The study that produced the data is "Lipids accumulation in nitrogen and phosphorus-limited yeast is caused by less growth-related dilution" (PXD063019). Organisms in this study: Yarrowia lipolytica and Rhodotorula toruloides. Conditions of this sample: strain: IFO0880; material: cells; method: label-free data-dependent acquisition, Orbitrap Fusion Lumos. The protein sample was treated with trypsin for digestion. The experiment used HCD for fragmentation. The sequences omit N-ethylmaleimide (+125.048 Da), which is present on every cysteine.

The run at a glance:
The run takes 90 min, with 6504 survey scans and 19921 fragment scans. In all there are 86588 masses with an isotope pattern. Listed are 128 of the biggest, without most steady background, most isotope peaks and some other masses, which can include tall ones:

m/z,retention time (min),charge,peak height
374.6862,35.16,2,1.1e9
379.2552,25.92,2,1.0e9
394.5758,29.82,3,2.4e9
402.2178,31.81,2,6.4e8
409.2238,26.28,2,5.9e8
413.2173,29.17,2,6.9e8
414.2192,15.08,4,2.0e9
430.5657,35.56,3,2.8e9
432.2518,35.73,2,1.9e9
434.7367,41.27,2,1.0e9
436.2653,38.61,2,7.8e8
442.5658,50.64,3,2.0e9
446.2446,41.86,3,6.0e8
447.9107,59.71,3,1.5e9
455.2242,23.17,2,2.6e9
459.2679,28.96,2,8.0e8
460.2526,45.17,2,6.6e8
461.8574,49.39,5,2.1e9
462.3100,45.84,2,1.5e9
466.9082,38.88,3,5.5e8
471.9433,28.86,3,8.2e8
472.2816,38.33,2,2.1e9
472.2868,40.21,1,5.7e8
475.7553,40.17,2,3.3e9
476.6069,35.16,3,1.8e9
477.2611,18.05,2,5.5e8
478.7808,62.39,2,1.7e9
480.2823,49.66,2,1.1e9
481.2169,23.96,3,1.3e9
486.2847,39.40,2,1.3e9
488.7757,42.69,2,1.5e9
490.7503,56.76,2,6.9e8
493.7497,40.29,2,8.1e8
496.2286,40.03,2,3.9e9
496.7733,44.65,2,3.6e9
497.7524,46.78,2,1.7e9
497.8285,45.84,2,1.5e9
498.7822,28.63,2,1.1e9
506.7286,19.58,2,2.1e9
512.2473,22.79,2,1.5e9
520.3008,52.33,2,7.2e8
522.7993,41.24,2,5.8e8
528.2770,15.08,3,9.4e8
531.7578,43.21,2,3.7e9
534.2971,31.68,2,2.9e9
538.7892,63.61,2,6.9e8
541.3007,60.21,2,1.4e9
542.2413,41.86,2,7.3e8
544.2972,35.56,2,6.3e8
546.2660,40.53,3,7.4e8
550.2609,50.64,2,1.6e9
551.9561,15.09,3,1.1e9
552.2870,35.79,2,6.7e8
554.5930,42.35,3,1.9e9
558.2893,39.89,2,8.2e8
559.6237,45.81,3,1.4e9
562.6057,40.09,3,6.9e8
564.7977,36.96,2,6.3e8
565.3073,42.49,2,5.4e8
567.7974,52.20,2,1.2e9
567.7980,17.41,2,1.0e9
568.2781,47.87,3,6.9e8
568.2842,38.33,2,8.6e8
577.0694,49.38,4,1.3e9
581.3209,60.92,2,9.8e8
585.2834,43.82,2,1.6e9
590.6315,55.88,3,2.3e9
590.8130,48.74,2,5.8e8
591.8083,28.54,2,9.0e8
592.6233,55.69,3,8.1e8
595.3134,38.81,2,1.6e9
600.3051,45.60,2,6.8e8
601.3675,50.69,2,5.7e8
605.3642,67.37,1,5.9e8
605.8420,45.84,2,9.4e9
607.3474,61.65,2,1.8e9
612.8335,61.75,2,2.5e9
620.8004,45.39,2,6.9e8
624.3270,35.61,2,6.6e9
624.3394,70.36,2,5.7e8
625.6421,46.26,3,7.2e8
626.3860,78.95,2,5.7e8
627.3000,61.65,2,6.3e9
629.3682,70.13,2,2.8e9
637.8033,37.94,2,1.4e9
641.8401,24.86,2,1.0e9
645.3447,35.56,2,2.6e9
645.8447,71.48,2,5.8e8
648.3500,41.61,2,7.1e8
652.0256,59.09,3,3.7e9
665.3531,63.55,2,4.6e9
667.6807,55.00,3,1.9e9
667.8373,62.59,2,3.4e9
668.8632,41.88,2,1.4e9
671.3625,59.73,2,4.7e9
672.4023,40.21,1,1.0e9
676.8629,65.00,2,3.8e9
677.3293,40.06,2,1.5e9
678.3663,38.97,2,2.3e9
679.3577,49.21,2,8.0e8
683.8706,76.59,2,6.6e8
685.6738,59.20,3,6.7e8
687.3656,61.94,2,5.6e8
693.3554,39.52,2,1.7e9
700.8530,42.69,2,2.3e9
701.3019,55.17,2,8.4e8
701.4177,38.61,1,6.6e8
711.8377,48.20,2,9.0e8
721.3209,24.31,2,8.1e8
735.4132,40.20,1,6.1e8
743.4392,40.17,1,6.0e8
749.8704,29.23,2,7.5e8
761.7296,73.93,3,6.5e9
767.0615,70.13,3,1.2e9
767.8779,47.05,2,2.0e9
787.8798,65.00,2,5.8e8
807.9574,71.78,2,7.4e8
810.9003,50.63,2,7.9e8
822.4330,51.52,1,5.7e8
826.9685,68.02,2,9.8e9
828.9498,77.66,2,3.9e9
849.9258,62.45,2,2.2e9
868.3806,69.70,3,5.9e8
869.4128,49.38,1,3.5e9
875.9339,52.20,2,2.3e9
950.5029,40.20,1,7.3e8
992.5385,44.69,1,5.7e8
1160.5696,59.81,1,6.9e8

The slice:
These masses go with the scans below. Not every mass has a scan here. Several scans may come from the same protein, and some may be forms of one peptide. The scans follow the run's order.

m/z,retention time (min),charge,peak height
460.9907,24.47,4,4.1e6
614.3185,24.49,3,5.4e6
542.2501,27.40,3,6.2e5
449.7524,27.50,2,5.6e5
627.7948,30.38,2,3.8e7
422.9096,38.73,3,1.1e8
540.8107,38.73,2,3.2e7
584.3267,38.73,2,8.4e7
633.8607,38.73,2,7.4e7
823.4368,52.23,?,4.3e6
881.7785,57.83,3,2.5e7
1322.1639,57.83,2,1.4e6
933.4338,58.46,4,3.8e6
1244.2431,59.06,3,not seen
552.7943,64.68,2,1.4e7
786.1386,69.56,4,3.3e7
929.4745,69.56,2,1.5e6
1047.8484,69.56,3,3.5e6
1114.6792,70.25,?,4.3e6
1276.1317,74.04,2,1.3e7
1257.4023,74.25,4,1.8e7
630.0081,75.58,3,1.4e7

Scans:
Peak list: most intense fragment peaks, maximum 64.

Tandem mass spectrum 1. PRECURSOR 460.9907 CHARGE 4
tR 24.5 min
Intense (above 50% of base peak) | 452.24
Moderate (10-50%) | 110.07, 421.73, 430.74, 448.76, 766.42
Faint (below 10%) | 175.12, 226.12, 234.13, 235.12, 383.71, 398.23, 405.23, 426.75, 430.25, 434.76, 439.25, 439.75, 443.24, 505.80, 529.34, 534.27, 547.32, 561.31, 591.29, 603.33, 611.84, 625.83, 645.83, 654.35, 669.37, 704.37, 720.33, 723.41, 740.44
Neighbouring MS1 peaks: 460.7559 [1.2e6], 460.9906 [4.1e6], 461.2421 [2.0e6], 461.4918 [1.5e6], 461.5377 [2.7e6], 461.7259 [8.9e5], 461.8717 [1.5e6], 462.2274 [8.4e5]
Match: RTGQRPVTPQEGEMVR
ID confidence: 0.99
From: RHTO0S09e04764g1_1 (RHTO0S_09e04764g, A0A061BC26)
Peaks accounted for: 175.12 y1, 398.23 b7++, 405.23 y3, 439.75 b8-H2O++, 443.24 b4, 448.76 b8++, 534.27 y4, 561.31 b10++, 591.29 y5, 625.83 b11++, 645.83 b12-NH3++, 654.35 b12++, 720.33 y6

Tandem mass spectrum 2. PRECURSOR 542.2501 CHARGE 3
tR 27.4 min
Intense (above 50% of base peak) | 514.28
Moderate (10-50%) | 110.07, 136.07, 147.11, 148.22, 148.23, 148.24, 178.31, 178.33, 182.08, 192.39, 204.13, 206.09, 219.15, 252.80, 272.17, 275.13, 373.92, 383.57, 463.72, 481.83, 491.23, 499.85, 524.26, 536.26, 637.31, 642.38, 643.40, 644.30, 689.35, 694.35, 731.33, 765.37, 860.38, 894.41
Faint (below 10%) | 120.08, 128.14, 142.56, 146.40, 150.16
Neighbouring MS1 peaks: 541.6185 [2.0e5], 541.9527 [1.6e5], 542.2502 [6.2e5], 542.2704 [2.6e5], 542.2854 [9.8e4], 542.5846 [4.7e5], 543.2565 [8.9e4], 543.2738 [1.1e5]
Match: TRFMTQESGADEPR
ID confidence: 0.90
From: Mitochondrial carrier domain-containing protein (AAT19DRAFT_10961, A0A2S9ZYI6)
Peaks accounted for: 120.08 immonium F, 272.17 y2, 491.23 b8++, 536.26 b4, 637.31 b5, 644.30 y6, 731.33 y7, 765.37 b6, 860.38 y8, 894.41 b7

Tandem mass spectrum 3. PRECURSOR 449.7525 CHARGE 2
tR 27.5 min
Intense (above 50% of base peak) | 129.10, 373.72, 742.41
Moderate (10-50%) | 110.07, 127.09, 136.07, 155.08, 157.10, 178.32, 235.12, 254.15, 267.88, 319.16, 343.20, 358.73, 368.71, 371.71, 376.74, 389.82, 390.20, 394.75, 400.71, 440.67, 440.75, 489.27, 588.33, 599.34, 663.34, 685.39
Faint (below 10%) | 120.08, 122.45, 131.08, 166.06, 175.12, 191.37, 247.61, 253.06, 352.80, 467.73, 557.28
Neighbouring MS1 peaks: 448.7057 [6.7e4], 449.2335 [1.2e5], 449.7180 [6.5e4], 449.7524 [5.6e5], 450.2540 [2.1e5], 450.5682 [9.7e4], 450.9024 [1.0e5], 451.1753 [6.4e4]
Match: GVGPVVAGDK
ID confidence: 0.99
From: Putative mitochondrion protein (AAT19DRAFT_15424, A0A2T0A778)
Peaks accounted for: 127.09 int GP-CO, 129.10 a2, 155.08 int GP, 157.10 b2, 254.15 int VGP, 319.16 y3, 343.20 y7++, 371.71 y8++, 390.20 y4, 440.75 p-H2O++, 489.27 y5, 588.33 y6, 685.39 y7, 742.41 y8

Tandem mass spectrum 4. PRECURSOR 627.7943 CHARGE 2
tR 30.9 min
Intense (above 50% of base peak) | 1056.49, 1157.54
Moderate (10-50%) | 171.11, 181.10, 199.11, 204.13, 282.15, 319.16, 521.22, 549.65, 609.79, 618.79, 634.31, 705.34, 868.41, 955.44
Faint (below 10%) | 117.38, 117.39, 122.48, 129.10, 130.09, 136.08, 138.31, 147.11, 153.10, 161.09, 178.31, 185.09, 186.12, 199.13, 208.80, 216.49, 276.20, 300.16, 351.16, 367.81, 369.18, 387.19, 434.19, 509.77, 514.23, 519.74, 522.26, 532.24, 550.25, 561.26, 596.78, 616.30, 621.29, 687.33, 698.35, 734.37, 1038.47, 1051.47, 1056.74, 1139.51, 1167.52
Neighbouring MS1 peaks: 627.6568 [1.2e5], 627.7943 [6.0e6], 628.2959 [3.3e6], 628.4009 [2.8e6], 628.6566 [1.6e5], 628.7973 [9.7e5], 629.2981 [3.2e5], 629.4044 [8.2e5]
Match: PTTSYALSDDGK
ID confidence: 0.99
From: Putative mitochondrion protein (AAT19DRAFT_15424, A0A2T0A778)
Peaks accounted for: 129.10 y1-H2O, 130.09 y1-NH3, 136.08 immonium Y, 147.11 y1, 171.11 a2, 181.10 b2-H2O, 186.12 y2-H2O, 199.11 b2, 204.13 y2, 282.15 b3-H2O, 300.16 b3, 319.16 y3, 369.18 b4-H2O, 387.19 b4, 434.19 y4, 519.74 y10-H2O++, 521.22 y5, 522.26 a5, 532.24 b5-H2O, 550.25 b5, 618.79 p-H2O++, 621.29 b6, 634.31 y6, 687.33 y7-H2O, 705.34 y7, 734.37 b7, 868.41 y8, 955.44 y9, 1038.47 y10-H2O, 1056.49 y10, 1157.54 y11

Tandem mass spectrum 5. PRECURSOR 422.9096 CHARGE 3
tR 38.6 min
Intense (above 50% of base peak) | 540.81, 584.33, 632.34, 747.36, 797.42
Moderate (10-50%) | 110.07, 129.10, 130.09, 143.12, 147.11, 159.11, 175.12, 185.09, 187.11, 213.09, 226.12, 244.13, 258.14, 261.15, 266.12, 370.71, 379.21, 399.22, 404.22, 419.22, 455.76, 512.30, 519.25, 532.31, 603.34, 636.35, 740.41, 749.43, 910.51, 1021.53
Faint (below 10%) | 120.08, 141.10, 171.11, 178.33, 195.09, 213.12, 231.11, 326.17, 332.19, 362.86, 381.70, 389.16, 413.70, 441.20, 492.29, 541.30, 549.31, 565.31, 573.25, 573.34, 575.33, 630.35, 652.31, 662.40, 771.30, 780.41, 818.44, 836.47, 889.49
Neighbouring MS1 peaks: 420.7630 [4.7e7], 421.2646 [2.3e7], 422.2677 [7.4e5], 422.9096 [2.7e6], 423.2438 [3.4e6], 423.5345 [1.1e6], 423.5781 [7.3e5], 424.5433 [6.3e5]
Match: VSGLIGHAISANK
ID confidence: 0.99
From: Protein transport protein SEC23 (RHTO0S_10e00320g, A0A061B5L1)
Peaks accounted for: 110.07 immonium H, 129.10 y1-H2O, 130.09 y1-NH3, 143.12 int GL-CO, 147.11 y1, 159.11 a2, 171.11 int GL, 187.11 b2, 195.09 int GH, 226.12 b3-H2O, 244.13 b3, 258.14 y5-NH3++, 261.15 y2, 266.12 int GHA, 332.19 y3, 370.71 y7++, 379.21 int IGHA, 399.22 y8++, 419.22 y4, 455.76 y9++, 512.30 y10++, 532.31 y5, 540.81 y11++, 584.33 y12++, 603.34 y6, 740.41 y7, 797.42 y8, 910.51 y9

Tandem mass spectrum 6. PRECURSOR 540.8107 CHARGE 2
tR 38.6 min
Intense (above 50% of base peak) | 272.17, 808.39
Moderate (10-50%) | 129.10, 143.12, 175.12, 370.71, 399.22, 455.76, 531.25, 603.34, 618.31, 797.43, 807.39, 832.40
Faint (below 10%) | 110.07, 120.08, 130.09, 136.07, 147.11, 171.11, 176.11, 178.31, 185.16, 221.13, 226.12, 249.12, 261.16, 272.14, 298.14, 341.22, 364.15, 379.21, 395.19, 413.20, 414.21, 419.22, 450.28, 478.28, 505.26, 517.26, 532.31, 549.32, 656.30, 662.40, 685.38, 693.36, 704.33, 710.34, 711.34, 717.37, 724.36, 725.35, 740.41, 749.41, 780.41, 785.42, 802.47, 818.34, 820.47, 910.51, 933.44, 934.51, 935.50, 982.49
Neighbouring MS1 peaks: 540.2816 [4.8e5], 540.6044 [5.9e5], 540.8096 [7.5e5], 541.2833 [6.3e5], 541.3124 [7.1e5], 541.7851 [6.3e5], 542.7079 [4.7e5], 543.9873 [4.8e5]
Against scan 5, this peptide measures about 186.10 Da lighter. The two peak together, so the shorter may have broken off the longer in the ion source. Recurring here: that scan's y5, y6, y7, y7++, y8, y8++, y9 and y9++.
Match: GLIGHAISANK
ID confidence: 0.99
From: Protein transport protein SEC23 (RHTO0S_10e00320g, A0A061B5L1)
Peaks accounted for: 110.07 immonium H, 129.10 y1-H2O, 130.09 y1-NH3, 143.12 a2, 147.11 y1, 171.11 b2, 261.16 y2, 341.22 b4, 370.71 y7++, 379.21 int IGHA, 399.22 y8++, 419.22 y4, 450.28 a5, 455.76 y9++, 478.28 b5, 532.31 y5, 549.32 b6, 603.34 y6, 662.40 b7, 740.41 y7, 797.43 y8, 820.47 b9, 910.51 y9, 934.51 b10, 935.50 b10 iso1

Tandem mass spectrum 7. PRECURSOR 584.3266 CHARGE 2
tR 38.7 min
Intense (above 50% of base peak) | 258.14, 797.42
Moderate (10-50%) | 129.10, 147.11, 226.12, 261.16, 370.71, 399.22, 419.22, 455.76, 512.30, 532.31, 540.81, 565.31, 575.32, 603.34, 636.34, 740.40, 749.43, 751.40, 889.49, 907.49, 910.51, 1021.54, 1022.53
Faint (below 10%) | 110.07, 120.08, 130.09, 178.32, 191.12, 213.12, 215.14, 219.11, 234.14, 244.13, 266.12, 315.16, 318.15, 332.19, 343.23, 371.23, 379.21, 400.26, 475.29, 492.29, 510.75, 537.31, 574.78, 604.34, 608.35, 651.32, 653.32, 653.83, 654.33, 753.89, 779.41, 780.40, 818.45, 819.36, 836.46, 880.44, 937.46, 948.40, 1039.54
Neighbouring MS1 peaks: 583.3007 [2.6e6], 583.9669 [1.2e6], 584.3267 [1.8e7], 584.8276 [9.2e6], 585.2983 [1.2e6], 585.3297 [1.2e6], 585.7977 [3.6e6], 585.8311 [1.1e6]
Against scan 6, the neutral mass is about 87.03 Da heavier. The two peak together, so the shorter may have broken off the longer in the ion source. Shared peaks include scan 6's y5, y6, y7, y7++, y8, y8++, y9 and y9++. Moved by the same mass: scan 6's b2 to 258.14 (b3 here), b5 to 565.31 (b6 here), b6 to 636.34 (b7 here), b7 to 749.43 (b8 here), b9 to 907.49 (b10 here).
Match: SGLIGHAISANK
ID confidence: 0.99
From: Protein transport protein SEC23 (RHTO0S_10e00320g, A0A061B5L1)
Peaks accounted for: 110.07 immonium H, 129.10 y1-H2O, 130.09 y1-NH3, 147.11 y1, 244.13 y2-NH3, 258.14 b3, 261.16 y2, 266.12 int GHA, 315.16 y3-NH3, 332.19 y3, 343.23 a4, 370.71 y7++, 371.23 b4, 379.21 int IGHA, 399.22 y8++, 419.22 y4, 455.76 y9++, 512.30 y10++, 532.31 y5, 540.81 y11++, 565.31 b6, 575.32 p-H2O++, 603.34 y6, 608.35 a7, 636.34 b7, 740.40 y7, 749.43 b8, 779.41 y8-H2O, 780.40 y8-NH3, 797.42 y8, 818.45 b9-H2O, 836.46 b9, 889.49 b10-H2O, 907.49 b10, 910.51 y9, 1021.54 b11

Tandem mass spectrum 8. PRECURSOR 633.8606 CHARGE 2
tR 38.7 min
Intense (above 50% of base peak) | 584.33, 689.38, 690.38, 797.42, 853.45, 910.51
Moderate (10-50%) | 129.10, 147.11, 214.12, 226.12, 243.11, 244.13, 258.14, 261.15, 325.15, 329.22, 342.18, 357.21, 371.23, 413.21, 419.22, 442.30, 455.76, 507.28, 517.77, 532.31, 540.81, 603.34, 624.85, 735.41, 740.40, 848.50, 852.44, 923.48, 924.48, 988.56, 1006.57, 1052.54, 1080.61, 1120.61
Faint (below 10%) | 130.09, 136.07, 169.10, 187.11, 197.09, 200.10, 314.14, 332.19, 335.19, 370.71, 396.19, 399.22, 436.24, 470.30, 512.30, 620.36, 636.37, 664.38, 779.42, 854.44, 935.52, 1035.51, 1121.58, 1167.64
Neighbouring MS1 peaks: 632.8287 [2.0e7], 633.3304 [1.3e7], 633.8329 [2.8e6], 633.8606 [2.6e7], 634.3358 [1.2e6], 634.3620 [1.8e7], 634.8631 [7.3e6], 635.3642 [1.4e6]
The same neutral mass as scan 5, at another charge and at about the same time. The peaks in common include scan 5's y7++, y8, y8++, y9, y9++, y10++, y11++ and y12++.
Match: VSGLIGHAISANK
ID confidence: 0.99
From: Protein transport protein SEC23 (RHTO0S_10e00320g, A0A061B5L1)
Peaks accounted for: 129.10 y1-H2O, 130.09 y1-NH3, 147.11 y1, 169.10 b2-H2O, 187.11 b2, 226.12 b3-H2O, 244.13 b3, 258.14 int SGL, 261.15 y2, 329.22 a4, 332.19 y3, 357.21 b4, 370.71 y7++, 371.23 int SGLI, 399.22 y8++, 419.22 y4, 442.30 a5, 455.76 y9++, 470.30 b5, 512.30 y10++, 532.31 y5, 540.81 y11++, 584.33 y12++, 603.34 y6, 624.85 p-H2O++, 664.38 b7, 735.41 b8, 740.40 y7, 779.42 y8-H2O, 797.42 y8, 848.50 b9, 910.51 y9, 935.52 b10, 988.56 b11-H2O, 1006.57 b11, 1080.61 y11, 1120.61 b12, 1167.64 y12

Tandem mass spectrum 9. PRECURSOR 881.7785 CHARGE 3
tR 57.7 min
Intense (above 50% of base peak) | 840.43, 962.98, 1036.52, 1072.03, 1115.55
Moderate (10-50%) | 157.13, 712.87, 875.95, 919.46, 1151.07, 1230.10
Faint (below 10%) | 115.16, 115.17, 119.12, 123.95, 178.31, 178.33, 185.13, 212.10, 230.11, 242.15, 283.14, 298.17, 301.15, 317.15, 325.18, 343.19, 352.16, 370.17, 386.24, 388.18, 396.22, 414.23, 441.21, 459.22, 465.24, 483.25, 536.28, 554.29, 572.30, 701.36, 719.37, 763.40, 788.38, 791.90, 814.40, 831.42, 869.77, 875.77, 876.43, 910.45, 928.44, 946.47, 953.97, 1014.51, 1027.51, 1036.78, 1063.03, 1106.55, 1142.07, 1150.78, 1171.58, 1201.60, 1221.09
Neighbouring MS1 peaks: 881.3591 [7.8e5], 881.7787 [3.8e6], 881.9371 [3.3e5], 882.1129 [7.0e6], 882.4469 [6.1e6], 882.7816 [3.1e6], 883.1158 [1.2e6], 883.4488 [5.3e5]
Match: AIGTASAFSSAPGTPRPGSAWGSTPVGR
ID confidence: 0.99
From: BY PROTMAP: gi|472585966|gb|EMS23508.1| GYF domain containing protein [Rhodosporidium toruloides NP11] gi|647395636|emb|CDR37217.1| RHTO0S02e12134g1_1 [Rhodosporidium toruloides] (FGENESH: predicted gene_5.163, A0A0K3CDT5)
Peaks accounted for: 157.13 a2, 185.13 b2, 212.10 int GTA-H2O, 230.11 int GTA, 242.15 b3, 298.17 int TPV, 317.15 int GTAS, 325.18 b4-H2O, 343.19 b4, 386.24 a5, 396.22 b5-H2O, 414.23 b5, 483.25 b6-H2O, 554.29 b7-H2O, 572.30 b7, 701.36 b8-H2O, 712.87 y14++, 719.37 b8, 763.40 y15++, 788.38 b9-H2O, 791.90 y16++, 831.42 y17-H2O++, 840.43 y17++, 875.77 p-H2O+++, 875.95 y18++, 919.46 y19++, 946.47 b11-H2O, 953.97 y20-H2O++, 962.98 y20++, 1014.51 b22++, 1027.51 y21-H2O++, 1036.52 y21++, 1063.03 y22-H2O++, 1072.03 y22++, 1106.55 y23-H2O++, 1115.55 y23++, 1142.07 y24-H2O++, 1151.07 y24++, 1171.58 y12, 1201.60 y25++, 1221.09 y26-H2O++, 1230.10 y26++

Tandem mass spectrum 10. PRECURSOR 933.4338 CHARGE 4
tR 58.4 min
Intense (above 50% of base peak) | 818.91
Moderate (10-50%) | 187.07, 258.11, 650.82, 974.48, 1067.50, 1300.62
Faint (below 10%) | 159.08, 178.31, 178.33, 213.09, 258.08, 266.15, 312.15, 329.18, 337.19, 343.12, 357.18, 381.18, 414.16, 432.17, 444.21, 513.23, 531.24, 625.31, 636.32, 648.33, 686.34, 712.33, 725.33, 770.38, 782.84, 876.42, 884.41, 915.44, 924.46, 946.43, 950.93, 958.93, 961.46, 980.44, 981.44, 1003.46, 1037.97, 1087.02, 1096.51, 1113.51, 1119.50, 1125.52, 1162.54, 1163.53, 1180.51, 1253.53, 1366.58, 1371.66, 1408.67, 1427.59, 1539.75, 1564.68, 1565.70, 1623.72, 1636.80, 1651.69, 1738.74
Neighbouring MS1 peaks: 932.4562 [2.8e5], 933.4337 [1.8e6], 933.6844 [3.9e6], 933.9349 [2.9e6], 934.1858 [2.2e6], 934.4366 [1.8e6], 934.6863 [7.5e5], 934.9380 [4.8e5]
Match: DAAVSSPTAN(deam)GTSSHSSGPAPVDPPAAPSLGSFSPSHER
ID confidence: 0.80
From: BY PROTMAP: gi|472585966|gb|EMS23508.1| GYF domain containing protein [Rhodosporidium toruloides NP11] gi|647395636|emb|CDR37217.1| RHTO0S02e12134g1_1 [Rhodosporidium toruloides] (FGENESH: predicted gene_5.163, A0A0K3CDT5), if the peptide is right
Peaks accounted for: 159.08 a2, 187.07 b2, 213.09 int DP, 258.11 b3, 266.15 int PAP, 312.15 int PVD, 329.18 a4, 337.19 int PPAA, 357.18 b4, 381.18 int DPPA, 444.21 b5, 513.23 b6-H2O, 531.24 b6, 625.31 y5, 650.82 y12++, 686.34 y13++, 712.33 y6, 770.38 y15++, 818.91 y16++, 876.42 y17++, 946.43 y8, 974.48 y19++, 981.44 b22-H2O++, 1003.46 y9, 1067.50 y33+++, 1087.02 y22++, 1125.52 y35+++, 1180.51 b26++, 1300.62 y12, 1366.58 b15-H2O, 1371.66 y13, 1408.67 y29++, 1539.75 y15, 1636.80 y16

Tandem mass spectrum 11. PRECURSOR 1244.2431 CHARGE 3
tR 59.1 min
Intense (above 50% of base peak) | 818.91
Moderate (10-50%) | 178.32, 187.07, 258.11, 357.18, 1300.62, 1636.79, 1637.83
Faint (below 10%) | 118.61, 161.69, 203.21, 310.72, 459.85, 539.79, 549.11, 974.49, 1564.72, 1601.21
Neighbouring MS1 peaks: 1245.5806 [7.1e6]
Match: DAAVSSPTAN(deam)GTSSHSSGPAPVDPPAAPSLGSFSPSHER
ID confidence: 0.60
From: BY PROTMAP: gi|472585966|gb|EMS23508.1| GYF domain containing protein [Rhodosporidium toruloides NP11] gi|647395636|emb|CDR37217.1| RHTO0S02e12134g1_1 [Rhodosporidium toruloides] (FGENESH: predicted gene_5.163, A0A0K3CDT5), if the peptide is right
Peaks accounted for: 187.07 b2, 258.11 b3, 357.18 b4, 818.91 y16++, 974.49 y19++, 1300.62 y12, 1636.79 y16

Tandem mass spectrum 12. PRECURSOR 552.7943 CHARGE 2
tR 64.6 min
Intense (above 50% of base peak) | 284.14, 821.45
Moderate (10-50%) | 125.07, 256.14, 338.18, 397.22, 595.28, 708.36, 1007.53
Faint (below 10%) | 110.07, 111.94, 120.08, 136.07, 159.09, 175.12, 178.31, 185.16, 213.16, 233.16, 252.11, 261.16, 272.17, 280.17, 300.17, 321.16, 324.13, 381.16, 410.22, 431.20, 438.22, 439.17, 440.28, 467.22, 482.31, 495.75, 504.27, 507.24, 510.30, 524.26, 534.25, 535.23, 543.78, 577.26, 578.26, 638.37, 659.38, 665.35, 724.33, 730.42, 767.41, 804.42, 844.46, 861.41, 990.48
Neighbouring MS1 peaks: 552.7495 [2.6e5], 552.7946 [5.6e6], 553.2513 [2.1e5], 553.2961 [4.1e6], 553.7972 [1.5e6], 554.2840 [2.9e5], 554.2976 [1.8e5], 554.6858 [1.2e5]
Match: PWLLQEYR
ID confidence: 0.99
From: BY PROTMAP: gi|472585966|gb|EMS23508.1| GYF domain containing protein [Rhodosporidium toruloides NP11] gi|647395636|emb|CDR37217.1| RHTO0S02e12134g1_1 [Rhodosporidium toruloides] (FGENESH: predicted gene_5.163, A0A0K3CDT5)
Peaks accounted for: 136.07 immonium Y, 159.09 immonium W, 175.12 y1, 256.14 a2, 272.17 int WL-CO, 284.14 b2, 300.17 int WL, 321.16 y2-NH3, 338.18 y2, 397.22 b3, 467.22 y3, 482.31 a4, 495.75 y7-NH3++, 504.27 y7++, 510.30 b4, 543.78 p-H2O++, 578.26 y4-NH3, 595.28 y4, 638.37 b5, 708.36 y5, 767.41 b6, 804.42 y6-NH3, 821.45 y6, 1007.53 y7

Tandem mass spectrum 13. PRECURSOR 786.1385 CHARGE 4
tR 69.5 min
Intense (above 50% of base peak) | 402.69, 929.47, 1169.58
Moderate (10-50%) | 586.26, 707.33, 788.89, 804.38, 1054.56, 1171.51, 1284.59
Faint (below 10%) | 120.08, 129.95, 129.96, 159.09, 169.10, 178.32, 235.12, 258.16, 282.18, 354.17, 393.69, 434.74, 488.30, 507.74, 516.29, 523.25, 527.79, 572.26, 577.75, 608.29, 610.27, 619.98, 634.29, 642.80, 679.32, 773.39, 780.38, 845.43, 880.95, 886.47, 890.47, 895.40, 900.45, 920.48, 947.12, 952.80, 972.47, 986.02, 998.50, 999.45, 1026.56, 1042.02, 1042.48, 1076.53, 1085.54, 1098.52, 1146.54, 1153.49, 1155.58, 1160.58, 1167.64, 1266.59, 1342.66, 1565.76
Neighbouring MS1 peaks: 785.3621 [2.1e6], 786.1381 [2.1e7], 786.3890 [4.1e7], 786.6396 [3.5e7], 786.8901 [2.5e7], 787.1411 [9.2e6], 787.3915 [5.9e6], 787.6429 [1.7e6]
Match: WVQGHATDFELPALPHPVSSPAPPSSSSSR
ID confidence: 0.99
From: BY PROTMAP: gi|472584259|gb|EMS21865.1| arylalkylamine N-acetyltransferase [Rhodosporidium toruloides NP11] gi|647394415|emb|CDR35644.1| RHTO0S01e03950g1_1 [Rhodosporidium toruloides] (FGENESH: predicted gene_10.183, A0A0K3CM13)
Peaks accounted for: 120.08 immonium F, 159.09 immonium W, 169.10 int PA, 235.12 int PH, 258.16 a2, 354.17 y7++, 393.69 y8-H2O++, 402.69 y8++, 516.29 int PALPH, 523.25 y5, 577.75 b10-NH3++, 586.26 b10++, 608.29 b5, 610.27 y6, 619.98 y19+++, 634.29 b11-NH3++, 642.80 b11++, 679.32 b6, 707.33 y7, 780.38 b7, 788.89 y16++, 804.38 y8, 845.43 y17++, 880.95 y18++, 895.40 b8, 900.45 b16++, 920.48 y19-H2O++, 929.47 y19++, 952.80 y28+++, 972.47 y10, 986.02 y20++, 998.50 b18++, 1042.02 b19++, 1042.48 b9, 1076.53 b20-H2O++, 1085.54 b20++, 1146.54 y12, 1153.49 b10-H2O, 1160.58 b22-H2O++, 1169.58 b22++, 1171.51 b10, 1266.59 b11-H2O, 1284.59 b11, 1342.66 y14, 1565.76 b14

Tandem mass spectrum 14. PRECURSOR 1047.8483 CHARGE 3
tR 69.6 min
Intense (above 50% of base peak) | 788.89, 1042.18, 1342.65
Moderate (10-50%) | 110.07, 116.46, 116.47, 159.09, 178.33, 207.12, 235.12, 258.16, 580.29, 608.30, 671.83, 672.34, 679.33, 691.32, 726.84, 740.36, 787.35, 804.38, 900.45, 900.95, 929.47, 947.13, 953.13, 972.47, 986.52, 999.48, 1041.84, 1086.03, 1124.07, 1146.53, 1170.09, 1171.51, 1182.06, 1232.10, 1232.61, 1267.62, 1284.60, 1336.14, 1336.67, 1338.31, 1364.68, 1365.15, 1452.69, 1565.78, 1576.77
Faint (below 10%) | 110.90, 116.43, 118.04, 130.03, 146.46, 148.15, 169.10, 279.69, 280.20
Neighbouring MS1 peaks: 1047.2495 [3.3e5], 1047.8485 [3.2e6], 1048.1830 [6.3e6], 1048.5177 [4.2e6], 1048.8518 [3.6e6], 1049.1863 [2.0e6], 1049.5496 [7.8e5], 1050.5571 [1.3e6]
Same neutral mass as scan 13, at another charge and at about the same time. Shared peaks include that scan's b14, b16++, y8, y10, y12, y14, y16++ and y19++.
Match: WVQGHATDFELPALPHPVSSPAPPSSSSSR
ID confidence: 0.99
From: BY PROTMAP: gi|472584259|gb|EMS21865.1| arylalkylamine N-acetyltransferase [Rhodosporidium toruloides NP11] gi|647394415|emb|CDR35644.1| RHTO0S01e03950g1_1 [Rhodosporidium toruloides] (FGENESH: predicted gene_10.183, A0A0K3CM13)
Peaks accounted for: 110.07 immonium H, 159.09 immonium W, 169.10 int PA, 207.12 int PH-CO, 235.12 int PH, 258.16 a2, 608.30 b5, 671.83 y14++, 672.34 y14++ iso1, 679.33 b6, 691.32 b12++, 726.84 b13++, 740.36 y15++, 787.35 y8-NH3, 788.89 y16++, 804.38 y8, 900.45 b16++, 900.95 b16++ iso1, 929.47 y19++, 972.47 y10, 1041.84 p-H2O+++, 1042.18 p-NH3+++, 1124.07 y22++, 1146.53 y12, 1171.51 b10, 1232.10 y24++, 1267.62 y25++, 1284.60 b11, 1336.14 y26++, 1342.65 y14, 1364.68 y27++, 1452.69 b13, 1565.78 b14, 1576.77 y16

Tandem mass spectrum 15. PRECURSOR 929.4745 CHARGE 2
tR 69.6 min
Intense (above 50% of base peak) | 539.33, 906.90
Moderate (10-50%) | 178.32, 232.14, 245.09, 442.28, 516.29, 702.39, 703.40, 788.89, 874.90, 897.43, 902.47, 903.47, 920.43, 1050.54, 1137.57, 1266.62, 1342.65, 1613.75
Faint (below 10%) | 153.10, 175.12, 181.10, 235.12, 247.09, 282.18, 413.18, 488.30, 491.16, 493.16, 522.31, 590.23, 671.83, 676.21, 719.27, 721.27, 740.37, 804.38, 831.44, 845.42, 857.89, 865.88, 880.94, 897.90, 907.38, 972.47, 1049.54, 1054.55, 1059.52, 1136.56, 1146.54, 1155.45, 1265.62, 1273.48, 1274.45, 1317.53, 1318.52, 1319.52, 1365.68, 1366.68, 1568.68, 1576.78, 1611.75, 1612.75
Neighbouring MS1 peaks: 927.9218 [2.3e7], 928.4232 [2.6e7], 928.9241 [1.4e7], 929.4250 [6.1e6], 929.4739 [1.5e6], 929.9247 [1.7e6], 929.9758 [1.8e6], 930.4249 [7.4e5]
Against scan 14, this peptide measures about 1283.59 Da lighter. The two peak together, so the shorter may have broken off the longer in the ion source. Recurring here: scan 14's y8, y10, y12, y14, y14++, y15++, y16 and y16++.
Match: PALPHPVSSPAPPSSSSSR
ID confidence: 0.99
From: BY PROTMAP: gi|472584259|gb|EMS21865.1| arylalkylamine N-acetyltransferase [Rhodosporidium toruloides NP11] gi|647394415|emb|CDR35644.1| RHTO0S01e03950g1_1 [Rhodosporidium toruloides] (FGENESH: predicted gene_10.183, A0A0K3CM13)
Peaks accounted for: 175.12 y1, 282.18 b3, 516.29 b5, 671.83 y14++, 740.37 y15++, 788.89 y16++, 804.38 y8, 845.42 y17++, 880.94 y18++, 972.47 y10, 1054.55 b11, 1059.52 y11, 1146.54 y12, 1342.65 y14, 1576.78 y16

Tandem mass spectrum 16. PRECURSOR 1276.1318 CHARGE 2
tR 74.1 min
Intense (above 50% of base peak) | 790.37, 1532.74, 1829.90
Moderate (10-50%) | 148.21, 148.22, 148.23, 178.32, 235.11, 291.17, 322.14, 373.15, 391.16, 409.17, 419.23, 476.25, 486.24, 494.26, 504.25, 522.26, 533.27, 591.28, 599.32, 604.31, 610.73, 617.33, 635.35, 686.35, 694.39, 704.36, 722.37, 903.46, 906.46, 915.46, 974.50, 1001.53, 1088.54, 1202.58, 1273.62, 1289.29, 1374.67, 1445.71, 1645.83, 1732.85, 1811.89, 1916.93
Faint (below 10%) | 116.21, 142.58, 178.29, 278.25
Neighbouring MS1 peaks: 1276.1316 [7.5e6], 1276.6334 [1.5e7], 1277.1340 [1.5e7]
Match: SFSSILSPSLSATANGGALGEANGASGK
ID confidence: 0.99
From: BY PROTMAP: gi|472585966|gb|EMS23508.1| GYF domain containing protein [Rhodosporidium toruloides NP11] gi|647395636|emb|CDR37217.1| RHTO0S02e12134g1_1 [Rhodosporidium toruloides] (FGENESH: predicted gene_5.163, A0A0K3CDT5)
Peaks accounted for: 235.11 b2, 291.17 y3, 322.14 b3, 391.16 b4-H2O, 409.17 b4, 419.23 y5, 494.26 a5, 504.25 b5-H2O, 522.26 b5, 533.27 y6, 604.31 y7, 617.33 b6-H2O, 635.35 b6, 704.36 b7-H2O, 722.37 b7, 790.37 y9, 903.46 y10, 906.46 b9, 915.46 y21++, 974.50 y11, 1001.53 b10-H2O, 1088.54 y13, 1202.58 y14, 1273.62 y15, 1374.67 y16, 1445.71 y17, 1532.74 y18, 1645.83 y19, 1732.85 y20, 1811.89 y21-H2O, 1829.90 y21, 1916.93 y22

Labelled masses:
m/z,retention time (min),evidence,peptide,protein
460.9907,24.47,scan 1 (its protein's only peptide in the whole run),RTGQRPVTPQEGEMVR,RHTO0S09e04764g1_1 (A0A061BC26) (rests on one peptide)
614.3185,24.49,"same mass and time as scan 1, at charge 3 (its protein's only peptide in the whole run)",RTGQRPVTPQEGEMVR,RHTO0S09e04764g1_1 (A0A061BC26) (rests on one peptide)
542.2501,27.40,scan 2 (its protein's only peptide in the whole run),TRFMTQESGADEPR,Mitochondrial carrier domain-containing protein (A0A2S9ZYI6) (rests on one peptide)
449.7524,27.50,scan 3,GVGPVVAGDK,Putative mitochondrion protein (A0A2T0A778)
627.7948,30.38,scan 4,PTTSYALSDDGK,Putative mitochondrion protein (A0A2T0A778)
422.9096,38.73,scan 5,VSGLIGHAISANK,Protein transport protein SEC23 (A0A061B5L1)
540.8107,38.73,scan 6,GLIGHAISANK,Protein transport protein SEC23 (A0A061B5L1)
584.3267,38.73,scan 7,SGLIGHAISANK,Protein transport protein SEC23 (A0A061B5L1)
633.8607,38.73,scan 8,VSGLIGHAISANK,Protein transport protein SEC23 (A0A061B5L1)
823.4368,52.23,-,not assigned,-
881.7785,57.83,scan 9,AIGTASAFSSAPGTPRPGSAWGSTPVGR,BY PROTMAP: gi|472585966|gb|EMS23508.1| GYF domain containing protein [Rhodosporidium toruloides NP11] gi|647395636|emb|CDR37217.1| RHTO0S02e12134g1_1 [Rhodosporidium toruloides] (A0A0K3CDT5)
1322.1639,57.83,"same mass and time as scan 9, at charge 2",AIGTASAFSSAPGTPRPGSAWGSTPVGR,BY PROTMAP: gi|472585966|gb|EMS23508.1| GYF domain containing protein [Rhodosporidium toruloides NP11] gi|647395636|emb|CDR37217.1| RHTO0S02e12134g1_1 [Rhodosporidium toruloides] (A0A0K3CDT5)
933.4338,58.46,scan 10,DAAVSSPTAN(deam)GTSSHSSGPAPVDPPAAPSLGSFSPSHER (uncertain),"BY PROTMAP: gi|472585966|gb|EMS23508.1| GYF domain containing protein [Rhodosporidium toruloides NP11] gi|647395636|emb|CDR37217.1| RHTO0S02e12134g1_1 [Rhodosporidium toruloides] (A0A0K3CDT5), if the peptide is right"
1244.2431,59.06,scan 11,DAAVSSPTAN(deam)GTSSHSSGPAPVDPPAAPSLGSFSPSHER (uncertain),"BY PROTMAP: gi|472585966|gb|EMS23508.1| GYF domain containing protein [Rhodosporidium toruloides NP11] gi|647395636|emb|CDR37217.1| RHTO0S02e12134g1_1 [Rhodosporidium toruloides] (A0A0K3CDT5), if the peptide is right"
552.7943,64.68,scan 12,PWLLQEYR,BY PROTMAP: gi|472585966|gb|EMS23508.1| GYF domain containing protein [Rhodosporidium toruloides NP11] gi|647395636|emb|CDR37217.1| RHTO0S02e12134g1_1 [Rhodosporidium toruloides] (A0A0K3CDT5)
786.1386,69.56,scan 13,WVQGHATDFELPALPHPVSSPAPPSSSSSR,BY PROTMAP: gi|472584259|gb|EMS21865.1| arylalkylamine N-acetyltransferase [Rhodosporidium toruloides NP11] gi|647394415|emb|CDR35644.1| RHTO0S01e03950g1_1 [Rhodosporidium toruloides] (A0A0K3CM13)
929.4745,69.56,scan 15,PALPHPVSSPAPPSSSSSR,BY PROTMAP: gi|472584259|gb|EMS21865.1| arylalkylamine N-acetyltransferase [Rhodosporidium toruloides NP11] gi|647394415|emb|CDR35644.1| RHTO0S01e03950g1_1 [Rhodosporidium toruloides] (A0A0K3CM13)
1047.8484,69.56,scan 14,WVQGHATDFELPALPHPVSSPAPPSSSSSR,BY PROTMAP: gi|472584259|gb|EMS21865.1| arylalkylamine N-acetyltransferase [Rhodosporidium toruloides NP11] gi|647394415|emb|CDR35644.1| RHTO0S01e03950g1_1 [Rhodosporidium toruloides] (A0A0K3CM13)
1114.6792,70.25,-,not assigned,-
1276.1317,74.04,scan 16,SFSSILSPSLSATANGGALGEANGASGK,BY PROTMAP: gi|472585966|gb|EMS23508.1| GYF domain containing protein [Rhodosporidium toruloides NP11] gi|647395636|emb|CDR37217.1| RHTO0S02e12134g1_1 [Rhodosporidium toruloides] (A0A0K3CDT5)
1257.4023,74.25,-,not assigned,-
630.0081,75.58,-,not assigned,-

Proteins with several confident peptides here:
- Scans 3 and 4: 2 peptides of Putative mitochondrion protein (AAT19DRAFT_15424, A0A2T0A778). These scans cover residues 43-54 and 190-199 of its 232 residues.
- Scans 5, 6, 7 and 8: 3 peptides of Protein transport protein SEC23 (RHTO0S_10e00320g, A0A061B5L1). These scans cover residues 420-432 of its 768 residues.
- Scans 9, 12 and 16: 3 peptides of BY PROTMAP: gi|472585966|gb|EMS23508.1| GYF domain containing protein [Rhodosporidium toruloides NP11] gi|647395636|emb|CDR37217.1| RHTO0S02e12134g1_1 [Rhodosporidium toruloides] (FGENESH: predicted gene_5.163, A0A0K3CDT5). These scans cover residues 90-117, 164-171 and 491-518 of its 1217 residues. Scans 10 and 11 may belong here too.
- Scans 13, 14 and 15: 2 peptides of BY PROTMAP: gi|472584259|gb|EMS21865.1| arylalkylamine N-acetyltransferase [Rhodosporidium toruloides NP11] gi|647394415|emb|CDR35644.1| RHTO0S01e03950g1_1 [Rhodosporidium toruloides] (FGENESH: predicted gene_10.183, A0A0K3CM13). These scans cover residues 228-257 of its 356 residues.